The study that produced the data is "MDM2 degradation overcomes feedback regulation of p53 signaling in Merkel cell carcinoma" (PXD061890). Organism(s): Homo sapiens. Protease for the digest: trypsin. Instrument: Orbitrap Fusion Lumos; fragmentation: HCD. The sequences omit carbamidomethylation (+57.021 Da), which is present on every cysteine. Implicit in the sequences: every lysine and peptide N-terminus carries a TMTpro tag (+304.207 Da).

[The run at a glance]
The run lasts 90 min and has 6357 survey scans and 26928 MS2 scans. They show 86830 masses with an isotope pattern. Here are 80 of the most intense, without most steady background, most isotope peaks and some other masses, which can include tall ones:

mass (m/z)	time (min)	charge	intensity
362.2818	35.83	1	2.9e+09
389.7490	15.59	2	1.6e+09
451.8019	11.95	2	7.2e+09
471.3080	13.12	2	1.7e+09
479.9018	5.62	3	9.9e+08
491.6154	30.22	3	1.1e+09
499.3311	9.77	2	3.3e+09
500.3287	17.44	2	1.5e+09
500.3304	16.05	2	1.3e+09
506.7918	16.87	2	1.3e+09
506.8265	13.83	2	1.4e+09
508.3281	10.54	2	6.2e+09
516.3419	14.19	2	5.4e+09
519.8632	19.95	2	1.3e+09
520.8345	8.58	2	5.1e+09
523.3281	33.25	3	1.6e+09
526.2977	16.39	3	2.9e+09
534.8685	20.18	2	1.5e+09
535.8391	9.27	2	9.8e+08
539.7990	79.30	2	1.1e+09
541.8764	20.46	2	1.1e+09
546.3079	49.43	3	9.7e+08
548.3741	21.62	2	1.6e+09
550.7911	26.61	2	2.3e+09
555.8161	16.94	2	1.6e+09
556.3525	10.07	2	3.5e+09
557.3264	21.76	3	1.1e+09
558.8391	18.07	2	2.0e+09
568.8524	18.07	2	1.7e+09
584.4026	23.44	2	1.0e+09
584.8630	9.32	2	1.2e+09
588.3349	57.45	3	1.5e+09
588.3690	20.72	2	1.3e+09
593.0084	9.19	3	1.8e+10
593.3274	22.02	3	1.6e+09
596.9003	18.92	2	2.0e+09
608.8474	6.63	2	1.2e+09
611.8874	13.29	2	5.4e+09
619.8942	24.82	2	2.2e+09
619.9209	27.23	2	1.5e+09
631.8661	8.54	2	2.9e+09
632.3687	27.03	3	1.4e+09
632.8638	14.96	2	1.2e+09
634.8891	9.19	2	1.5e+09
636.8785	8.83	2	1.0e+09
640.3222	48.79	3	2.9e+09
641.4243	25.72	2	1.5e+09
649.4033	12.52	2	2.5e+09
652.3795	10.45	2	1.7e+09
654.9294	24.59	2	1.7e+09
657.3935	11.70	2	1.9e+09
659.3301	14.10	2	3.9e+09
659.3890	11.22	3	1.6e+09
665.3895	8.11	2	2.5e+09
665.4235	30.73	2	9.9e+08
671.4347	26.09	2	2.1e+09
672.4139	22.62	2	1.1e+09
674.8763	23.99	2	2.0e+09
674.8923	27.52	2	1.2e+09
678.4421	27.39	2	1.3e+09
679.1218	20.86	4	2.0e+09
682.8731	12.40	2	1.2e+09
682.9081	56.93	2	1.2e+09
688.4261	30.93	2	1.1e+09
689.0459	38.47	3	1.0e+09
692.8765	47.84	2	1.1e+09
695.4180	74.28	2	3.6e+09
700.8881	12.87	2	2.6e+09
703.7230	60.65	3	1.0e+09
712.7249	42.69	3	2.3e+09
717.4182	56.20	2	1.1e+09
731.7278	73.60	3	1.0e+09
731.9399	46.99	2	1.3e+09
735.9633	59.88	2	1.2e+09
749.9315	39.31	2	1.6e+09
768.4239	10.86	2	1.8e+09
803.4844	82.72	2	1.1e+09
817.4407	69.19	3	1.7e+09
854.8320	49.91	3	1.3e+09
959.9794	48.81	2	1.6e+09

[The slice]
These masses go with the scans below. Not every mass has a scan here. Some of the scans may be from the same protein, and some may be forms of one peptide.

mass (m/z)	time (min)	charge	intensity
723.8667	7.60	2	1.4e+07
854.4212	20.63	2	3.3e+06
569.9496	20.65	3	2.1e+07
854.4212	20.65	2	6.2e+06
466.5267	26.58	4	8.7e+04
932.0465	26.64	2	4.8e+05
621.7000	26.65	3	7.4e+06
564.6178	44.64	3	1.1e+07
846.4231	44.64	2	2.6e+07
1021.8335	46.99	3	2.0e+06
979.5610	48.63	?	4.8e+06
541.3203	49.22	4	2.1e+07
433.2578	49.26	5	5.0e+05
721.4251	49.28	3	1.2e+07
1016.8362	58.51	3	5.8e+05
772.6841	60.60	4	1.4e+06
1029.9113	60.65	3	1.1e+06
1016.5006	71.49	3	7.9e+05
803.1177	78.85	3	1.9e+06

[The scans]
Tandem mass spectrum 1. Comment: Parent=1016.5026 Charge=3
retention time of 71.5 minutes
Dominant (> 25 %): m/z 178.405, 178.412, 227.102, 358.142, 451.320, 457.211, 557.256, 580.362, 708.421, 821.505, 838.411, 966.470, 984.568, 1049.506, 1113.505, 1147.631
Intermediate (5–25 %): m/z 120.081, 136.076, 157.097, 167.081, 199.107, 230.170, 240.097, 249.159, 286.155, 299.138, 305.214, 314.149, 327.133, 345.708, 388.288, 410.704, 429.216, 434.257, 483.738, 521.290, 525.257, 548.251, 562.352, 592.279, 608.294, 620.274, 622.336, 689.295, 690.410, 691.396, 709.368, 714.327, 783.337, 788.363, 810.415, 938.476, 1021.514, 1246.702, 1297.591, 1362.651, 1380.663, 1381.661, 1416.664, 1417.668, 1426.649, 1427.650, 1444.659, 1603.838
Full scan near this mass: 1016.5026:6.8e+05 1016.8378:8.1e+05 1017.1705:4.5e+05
Assignment: ESTSEQM(ox)PSFPEMVYYIQEK (99%)
Source protein: Proteasome adapter and scaffold protein ECM29 (ECPAS, Q5VYK3)
Ions assigned: imm. F 120.081, imm. Y 136.076, int PE-CO 199.107, int PE 227.102, int YY-CO 299.138, intact tag 305.214, int YY 327.133, y3-H2O 2+ 345.708, int PEM 358.142, int PSFP 429.216, b1 434.257, y1 451.320, int PEMV 457.211, b2 521.290, y2-H2O 562.352, y2 580.362, int PEMVY 620.274, b3 622.336, int PSFPEM 689.295, y3-H2O 690.410, y3-NH3 691.396, y3 708.421, b4 709.368, int PEMVYY 783.337, a5 810.415, y4 821.505, b5 838.411, a6 938.476, b6 966.470, y5 984.568, b7-CH4SO 1049.506, b7 1113.505, y6 1147.631, y7 1246.702, b9 1297.591, b10-CH4SO 1380.663, b10-CH4SO 13C 1381.661, a10 1416.664, a10 13C 1417.668, b10-H2O 1426.649, b10-H2O 13C 1427.650, b10 1444.659, y10 1603.838

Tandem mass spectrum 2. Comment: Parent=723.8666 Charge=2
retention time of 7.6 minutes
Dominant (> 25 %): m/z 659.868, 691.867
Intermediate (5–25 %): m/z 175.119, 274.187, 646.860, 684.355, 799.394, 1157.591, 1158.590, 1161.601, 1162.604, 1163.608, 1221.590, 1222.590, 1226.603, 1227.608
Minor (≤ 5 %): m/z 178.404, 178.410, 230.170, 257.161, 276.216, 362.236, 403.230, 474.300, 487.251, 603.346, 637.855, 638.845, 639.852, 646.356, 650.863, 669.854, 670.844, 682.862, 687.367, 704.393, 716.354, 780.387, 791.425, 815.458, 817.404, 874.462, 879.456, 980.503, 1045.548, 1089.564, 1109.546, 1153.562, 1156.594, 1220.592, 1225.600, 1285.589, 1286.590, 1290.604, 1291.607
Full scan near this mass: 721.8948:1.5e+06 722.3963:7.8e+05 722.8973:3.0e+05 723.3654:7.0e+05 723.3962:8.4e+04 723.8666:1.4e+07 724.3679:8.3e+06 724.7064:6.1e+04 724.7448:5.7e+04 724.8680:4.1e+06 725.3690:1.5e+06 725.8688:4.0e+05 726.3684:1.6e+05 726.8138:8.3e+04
Assignment: GM(ox)M(ox)STVTEVR (90%)
Source protein: Proteasome adapter and scaffold protein ECM29 (ECPAS, Q5VYK3)
Ions assigned: y1 175.119, y2-NH3 257.161, y2 274.187, b1 362.236, y3 403.230, y4-NH3 487.251, y5 603.346, y6-NH3 687.367, prec-CH4SO 2+ 691.867, y6 704.393, b5-CH4SO 780.387, y7 791.425, y8-CH4SO 874.462, b6-CH4SO 879.456, b7-CH4SO 980.503, b8-CH4SO 1109.546

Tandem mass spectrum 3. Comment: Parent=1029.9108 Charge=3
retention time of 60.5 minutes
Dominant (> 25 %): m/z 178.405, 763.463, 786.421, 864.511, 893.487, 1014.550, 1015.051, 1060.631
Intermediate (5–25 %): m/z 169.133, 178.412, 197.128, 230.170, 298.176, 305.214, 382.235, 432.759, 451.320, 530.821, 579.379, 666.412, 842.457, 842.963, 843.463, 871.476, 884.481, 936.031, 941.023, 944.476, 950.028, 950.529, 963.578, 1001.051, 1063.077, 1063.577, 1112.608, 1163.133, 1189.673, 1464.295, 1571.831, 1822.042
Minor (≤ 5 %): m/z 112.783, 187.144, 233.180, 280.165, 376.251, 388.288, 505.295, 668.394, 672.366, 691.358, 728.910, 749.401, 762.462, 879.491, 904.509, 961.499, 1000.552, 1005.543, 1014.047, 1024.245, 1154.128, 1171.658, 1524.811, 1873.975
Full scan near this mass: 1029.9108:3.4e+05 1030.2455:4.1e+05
Assignment: AEGENRPIATLDLTLEPVTPSQK (99%)
Source protein: Isoform 5 of SUMO-interacting motif-containing protein 1 (SIMC1, Q8NDZ2-5) (or a close relative)
Ions assigned: int PV-CO 169.133, int PV 197.128, int PVT-H2O 280.165, int PVT 298.176, intact tag 305.214, b1 376.251, y4 2+ 382.235, y5 2+ 432.759, y1 451.320, b2 505.295, y7 2+ 530.821, y2 579.379, y3 666.412, b10 2+ 672.366, b4 691.358, b11 2+ 728.910, y4 763.463, b12 2+ 786.421, b13 2+ 842.963, b13 2+ 13C 843.463, y5 864.511, b14-H2O 2+ 884.481, b14 2+ 893.487, b15-H2O 2+ 941.023, b6-NH3 944.476, b15 2+ 950.028, y15-NH3 2+ 950.529, b6 961.499, y6 963.578, b16-H2O 2+ 1005.543, b16 2+ 1014.550, b16 2+ 13C 1015.051, prec-NH3 3+ 1024.245, y7 1060.631, b17 2+ 1063.077, b17 2+ 13C 1063.577, b18 2+ 1112.608, b19-H2O 2+ 1154.128, b19 2+ 1163.133, y8 1189.673, b12 1571.831

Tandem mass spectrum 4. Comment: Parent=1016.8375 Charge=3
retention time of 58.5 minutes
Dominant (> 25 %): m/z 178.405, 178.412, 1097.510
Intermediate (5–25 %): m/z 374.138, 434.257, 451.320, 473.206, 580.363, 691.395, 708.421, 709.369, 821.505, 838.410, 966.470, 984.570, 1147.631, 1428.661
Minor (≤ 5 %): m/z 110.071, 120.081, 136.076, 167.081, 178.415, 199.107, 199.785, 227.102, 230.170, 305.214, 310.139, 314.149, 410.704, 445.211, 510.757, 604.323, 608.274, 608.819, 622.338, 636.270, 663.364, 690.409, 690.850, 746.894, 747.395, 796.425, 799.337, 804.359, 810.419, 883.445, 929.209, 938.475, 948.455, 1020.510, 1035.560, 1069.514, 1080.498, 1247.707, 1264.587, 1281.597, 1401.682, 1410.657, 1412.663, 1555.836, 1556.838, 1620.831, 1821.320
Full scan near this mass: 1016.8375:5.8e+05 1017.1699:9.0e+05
Assignment: ESTSEQMPSFPEM(ox)VYYIQEK with an M+1 precursor (95%)
Source protein: Proteasome adapter and scaffold protein ECM29 (ECPAS, Q5VYK3)
Ions assigned: imm. F 120.081, imm. Y 136.076, int PE-CO 199.107, int PE 227.102, intact tag 305.214, int PEM(ox) 374.138, b1 434.257, y1 451.320, int PEM(ox)V 473.206, y2 580.363, b3-H2O 604.323, b3 622.338, int PEM(ox)VY 636.270, y3-H2O 690.409, y3-NH3 691.395, y3 708.421, b4 709.369, int PEM(ox)VYY 799.337, y10 2+ 810.419, y4 821.505, b5 838.410, a6 938.475, b6-H2O 948.455, b6 966.470, y5 984.570, a7 1069.514, b7 1097.510, y6 1147.631, b9 1281.597, b10-H2O 1410.657, b10 1428.661, y10-CH4SO 1555.836, y10-CH4SO 13C 1556.838

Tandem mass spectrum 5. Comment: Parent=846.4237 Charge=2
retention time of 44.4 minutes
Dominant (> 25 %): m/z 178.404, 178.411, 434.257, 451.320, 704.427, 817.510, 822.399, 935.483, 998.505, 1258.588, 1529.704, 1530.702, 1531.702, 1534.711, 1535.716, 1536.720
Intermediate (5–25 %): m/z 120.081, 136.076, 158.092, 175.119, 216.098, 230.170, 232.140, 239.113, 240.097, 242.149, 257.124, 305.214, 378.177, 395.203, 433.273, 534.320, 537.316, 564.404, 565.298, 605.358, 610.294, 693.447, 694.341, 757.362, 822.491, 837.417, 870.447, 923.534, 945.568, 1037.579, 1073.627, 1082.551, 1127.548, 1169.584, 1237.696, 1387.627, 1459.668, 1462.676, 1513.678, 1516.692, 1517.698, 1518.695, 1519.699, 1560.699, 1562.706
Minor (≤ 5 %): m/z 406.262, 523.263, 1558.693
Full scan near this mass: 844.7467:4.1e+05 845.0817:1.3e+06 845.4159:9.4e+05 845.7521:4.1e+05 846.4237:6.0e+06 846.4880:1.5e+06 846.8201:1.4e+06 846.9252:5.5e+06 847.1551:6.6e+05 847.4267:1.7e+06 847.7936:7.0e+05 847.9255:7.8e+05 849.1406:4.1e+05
Assignment: EMEQLFSQYGR (99%)
Source protein: ELAV-like protein 3 (ELAVL3, Q14576)
Ions assigned: imm. F 120.081, imm. Y 136.076, y1-NH3 158.092, y1 175.119, y2 232.140, intact tag 305.214, y3-NH3 378.177, y3 395.203, a1 406.262, b1 434.257, y4 523.263, b2 565.298, y5 610.294, b3 694.341, y6 757.362, b4 822.399, prec-H2O 2+ 837.417, y7 870.447, b5 935.483, y8 998.505, b6 1082.551, y9 1127.548, b7 1169.584, y10 1258.588
Looks chimeric with: QTAVLQQQVTVNTEELK [z=3] - y1 451.320, b2 534.320, y2 564.404, b3 605.358, y3 693.447, b4 704.427, b5 817.510, y4 822.491, y5 923.534, b6 945.568, y6 1037.579, b7 1073.627, y8 1237.696

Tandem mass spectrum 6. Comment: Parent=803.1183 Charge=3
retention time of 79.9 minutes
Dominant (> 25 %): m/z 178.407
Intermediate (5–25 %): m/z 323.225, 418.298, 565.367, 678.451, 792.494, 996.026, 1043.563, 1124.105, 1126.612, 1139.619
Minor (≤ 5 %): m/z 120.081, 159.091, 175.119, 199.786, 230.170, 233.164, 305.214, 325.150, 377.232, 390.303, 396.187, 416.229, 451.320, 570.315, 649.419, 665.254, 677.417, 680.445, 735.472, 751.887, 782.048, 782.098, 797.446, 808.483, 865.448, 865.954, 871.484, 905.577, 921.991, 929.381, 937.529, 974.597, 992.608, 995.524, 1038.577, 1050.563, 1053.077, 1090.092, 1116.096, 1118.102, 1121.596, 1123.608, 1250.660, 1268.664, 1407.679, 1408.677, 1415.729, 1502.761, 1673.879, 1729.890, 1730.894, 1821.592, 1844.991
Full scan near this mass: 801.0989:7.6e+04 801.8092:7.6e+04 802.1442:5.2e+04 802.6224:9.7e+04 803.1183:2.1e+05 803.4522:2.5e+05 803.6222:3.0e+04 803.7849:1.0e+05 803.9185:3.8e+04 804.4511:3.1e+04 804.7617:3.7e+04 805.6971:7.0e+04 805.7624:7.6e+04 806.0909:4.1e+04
Assignment: unknown

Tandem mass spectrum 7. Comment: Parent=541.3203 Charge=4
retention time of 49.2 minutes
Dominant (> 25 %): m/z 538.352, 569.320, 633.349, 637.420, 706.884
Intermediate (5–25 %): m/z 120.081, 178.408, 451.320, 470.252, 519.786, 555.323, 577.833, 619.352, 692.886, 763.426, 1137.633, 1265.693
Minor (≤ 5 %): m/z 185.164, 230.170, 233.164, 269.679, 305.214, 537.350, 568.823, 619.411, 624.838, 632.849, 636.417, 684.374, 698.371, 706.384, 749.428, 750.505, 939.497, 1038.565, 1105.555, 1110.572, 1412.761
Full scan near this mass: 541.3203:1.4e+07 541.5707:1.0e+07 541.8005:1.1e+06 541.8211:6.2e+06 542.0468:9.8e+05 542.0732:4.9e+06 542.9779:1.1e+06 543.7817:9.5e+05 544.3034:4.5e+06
Assignment: HRPEDVVQFLVSK (99%)
Source protein: HCLS1-binding protein 3 (HS1BP3, Q53T59)
Ions assigned: imm. F 120.081, y2 2+ 269.679, intact tag 305.214, y1 451.320, b5 2+ 470.252, b6 2+ 519.786, y2 538.352, b7 2+ 569.320, y3-H2O 619.411, b8-NH3 2+ 624.838, b8 2+ 633.349, y3 637.420, b9-NH3 2+ 698.371, b9 2+ 706.884, y4 750.505, b10 2+ 763.426, b5 939.497, b6 1038.565, b7 1137.633, b8 1265.693, b9 1412.761

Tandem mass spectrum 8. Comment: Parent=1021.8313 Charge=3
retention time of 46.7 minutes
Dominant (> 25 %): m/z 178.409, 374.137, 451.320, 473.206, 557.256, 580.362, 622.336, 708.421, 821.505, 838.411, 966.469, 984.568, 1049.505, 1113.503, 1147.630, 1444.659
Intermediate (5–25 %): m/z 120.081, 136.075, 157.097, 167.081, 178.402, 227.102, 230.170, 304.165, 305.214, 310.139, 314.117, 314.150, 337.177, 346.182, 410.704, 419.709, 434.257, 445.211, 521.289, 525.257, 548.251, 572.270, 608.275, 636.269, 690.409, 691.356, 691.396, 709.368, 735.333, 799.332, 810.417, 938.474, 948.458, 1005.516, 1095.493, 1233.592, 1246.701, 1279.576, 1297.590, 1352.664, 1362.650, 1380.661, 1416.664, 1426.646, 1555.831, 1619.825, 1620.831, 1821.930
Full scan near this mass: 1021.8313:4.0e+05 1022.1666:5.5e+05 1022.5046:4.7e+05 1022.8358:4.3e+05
Relative to scan 1, the neutral mass is about 15.99 Da heavier. Recurring here: scan 1's b10, y1, y2, y3, y4, y5, y6 and y7. Moved by the same mass: that scan's y10 to 1619.825.
Assignment: ESTSEQM(ox)PSFPEM(ox)VYYIQEK (99%)
Source protein: Proteasome adapter and scaffold protein ECM29 (ECPAS, Q5VYK3)
Ions assigned: imm. F 120.081, imm. Y 136.075, int PE 227.102, intact tag 305.214, int PEM(ox) 374.137, b1 434.257, y1 451.320, int PEM(ox)V 473.206, b2 521.289, y2 580.362, b3 622.336, int PEM(ox)VY 636.269, y3-H2O 690.409, b4-H2O 691.356, y3-NH3 691.396, y3 708.421, b4 709.368, int PEM(ox)VYY 799.332, y10 2+ 810.417, y4 821.505, b5 838.411, a6 938.474, b6-H2O 948.458, b6 966.469, y5 984.568, y14 2+ 1049.505, b7-H2O 1095.493, b7 1113.503, y6 1147.630, b9-CH4SO 1233.592, y7 1246.701, b9-H2O 1279.576, b9 1297.590, b10-CH4SO 1380.661, a10 1416.664, b10-H2O 1426.646, b10 1444.659, y10-CH4SO 1555.831, y10 1619.825, y10 13C 1620.831

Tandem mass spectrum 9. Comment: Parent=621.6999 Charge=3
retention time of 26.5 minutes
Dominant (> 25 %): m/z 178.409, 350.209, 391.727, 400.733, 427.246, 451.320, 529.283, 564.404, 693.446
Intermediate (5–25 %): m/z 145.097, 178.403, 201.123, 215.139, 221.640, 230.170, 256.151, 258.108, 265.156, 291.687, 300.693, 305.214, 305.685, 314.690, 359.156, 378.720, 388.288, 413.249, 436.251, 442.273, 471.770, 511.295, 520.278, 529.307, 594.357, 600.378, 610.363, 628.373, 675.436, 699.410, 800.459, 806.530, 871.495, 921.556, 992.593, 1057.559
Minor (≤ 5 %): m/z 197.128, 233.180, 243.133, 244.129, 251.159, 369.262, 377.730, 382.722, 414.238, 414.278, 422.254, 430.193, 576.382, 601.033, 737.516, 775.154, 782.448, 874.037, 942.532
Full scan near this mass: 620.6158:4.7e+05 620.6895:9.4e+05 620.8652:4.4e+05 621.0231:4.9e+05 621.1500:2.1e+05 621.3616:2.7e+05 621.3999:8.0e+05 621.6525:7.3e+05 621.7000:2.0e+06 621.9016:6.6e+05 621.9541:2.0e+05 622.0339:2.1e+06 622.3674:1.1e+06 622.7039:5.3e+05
Assignment: HSVATAADLELK (99%)
Source protein: Proteasome adapter and scaffold protein ECM29 (ECPAS, Q5VYK3)
Ions assigned: int LE-CO 215.139, b1 2+ 221.640, int LE 243.133, int ATA 244.129, b2-H2O 2+ 256.151, int AAD 258.108, b2 2+ 265.156, intact tag 305.214, b3-H2O 2+ 305.685, b3 2+ 314.690, b4 2+ 350.209, int TAAD 359.156, b5-H2O 2+ 391.727, b5 2+ 400.733, a1 414.278, b6-H2O 2+ 427.246, b6 2+ 436.251, b1 442.273, y1 451.320, b7 2+ 471.770, b2-H2O 511.295, b8-H2O 2+ 520.278, b8 2+ 529.283, b2 529.307, y2 564.404, a3 600.378, b3-H2O 610.363, b3 628.373, y3-H2O 675.436, y3 693.446, b4 699.410, b5-H2O 782.448, b5 800.459, y4 806.530, b6 871.495, y5 921.556, b7 942.532, y6 992.593, b8 1057.559

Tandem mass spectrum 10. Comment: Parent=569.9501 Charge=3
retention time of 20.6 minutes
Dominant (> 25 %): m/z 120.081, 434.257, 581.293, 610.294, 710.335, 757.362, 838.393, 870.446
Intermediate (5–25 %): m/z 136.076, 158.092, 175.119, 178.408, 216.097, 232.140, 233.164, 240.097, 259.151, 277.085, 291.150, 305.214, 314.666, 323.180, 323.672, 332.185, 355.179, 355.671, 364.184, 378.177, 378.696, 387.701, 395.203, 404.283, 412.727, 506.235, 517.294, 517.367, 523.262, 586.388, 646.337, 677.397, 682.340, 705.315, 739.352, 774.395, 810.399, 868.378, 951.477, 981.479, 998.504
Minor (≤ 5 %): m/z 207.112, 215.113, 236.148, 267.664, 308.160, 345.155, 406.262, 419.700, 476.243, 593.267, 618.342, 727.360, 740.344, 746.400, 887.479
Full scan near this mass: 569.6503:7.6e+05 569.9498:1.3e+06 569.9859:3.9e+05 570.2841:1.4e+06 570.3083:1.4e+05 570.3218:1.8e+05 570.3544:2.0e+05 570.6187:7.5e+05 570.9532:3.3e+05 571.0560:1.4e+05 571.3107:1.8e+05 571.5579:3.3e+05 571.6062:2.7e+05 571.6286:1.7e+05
Against scan 5, this peptide measures about 16.00 Da heavier. Shared peaks include scan 5's y1, y2, y3, y4, y5, y6, y7 and y8. Moved by the same mass: scan 5's b2 to 581.293, b3 to 710.335, b4 to 838.393, b5 to 951.477.
Assignment: EM(ox)EQLFSQYGR (99%)
Source protein: ELAV-like protein 3 (ELAVL3, Q14576)
Ions assigned: imm. F 120.081, imm. Y 136.076, y1-NH3 158.092, y1 175.119, y2-NH3 215.113, int SQ 216.097, y2 232.140, int M(ox)E 277.085, intact tag 305.214, y3-NH3 378.177, y3 395.203, a1 406.262, b1 434.257, y4-NH3 506.235, b2-CH4SO 517.294, y4 523.262, b2 581.293, y5-NH3 593.267, y5 610.294, b3-CH4SO 646.337, a3 682.340, b3 710.335, y6-H2O 739.352, y6 757.362, b4-CH4SO 774.395, a4 810.399, b4 838.393, y7 870.446, b5-CH4SO 887.479, b5 951.477, y8-NH3 981.479, y8 998.504

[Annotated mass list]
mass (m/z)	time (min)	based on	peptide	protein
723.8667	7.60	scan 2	GM(ox)M(ox)STVTEVR	ECPAS
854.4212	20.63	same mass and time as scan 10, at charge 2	EM(ox)EQLFSQYGR	ELAVL3
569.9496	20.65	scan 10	EM(ox)EQLFSQYGR	ELAVL3
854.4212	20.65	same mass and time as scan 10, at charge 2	EM(ox)EQLFSQYGR	ELAVL3
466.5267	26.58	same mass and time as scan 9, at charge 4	HSVATAADLELK	ECPAS
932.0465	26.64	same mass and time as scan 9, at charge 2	HSVATAADLELK	ECPAS
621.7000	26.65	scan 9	HSVATAADLELK	ECPAS
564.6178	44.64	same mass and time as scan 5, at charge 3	EMEQLFSQYGR	ELAVL3
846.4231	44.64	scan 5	EMEQLFSQYGR	ELAVL3
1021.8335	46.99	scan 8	ESTSEQM(ox)PSFPEM(ox)VYYIQEK	ECPAS
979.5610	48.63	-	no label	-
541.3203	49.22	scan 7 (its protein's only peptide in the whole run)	HRPEDVVQFLVSK	HS1BP3 (rests on one peptide)
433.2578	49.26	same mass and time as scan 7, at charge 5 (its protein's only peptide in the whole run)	HRPEDVVQFLVSK	HS1BP3 (rests on one peptide)
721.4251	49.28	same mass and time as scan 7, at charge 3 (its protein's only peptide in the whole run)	HRPEDVVQFLVSK	HS1BP3 (rests on one peptide)
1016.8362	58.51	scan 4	ESTSEQMPSFPEM(ox)VYYIQEK with an M+1 precursor	ECPAS
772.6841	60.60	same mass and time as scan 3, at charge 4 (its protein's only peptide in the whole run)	AEGENRPIATLDLTLEPVTPSQK	SIMC1 (or a close relative) (rests on one peptide)
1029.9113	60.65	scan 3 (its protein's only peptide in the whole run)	AEGENRPIATLDLTLEPVTPSQK	SIMC1 (or a close relative) (rests on one peptide)
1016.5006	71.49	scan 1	ESTSEQM(ox)PSFPEMVYYIQEK	ECPAS
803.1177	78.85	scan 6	no label	-

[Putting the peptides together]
- Scans 1, 2, 4, 8 and 9: 3 peptides of Proteasome adapter and scaffold protein ECM29 (ECPAS, Q5VYK3). These scans cover residues 274-285, 548-567 and 1262-1271 of its 1845 residues.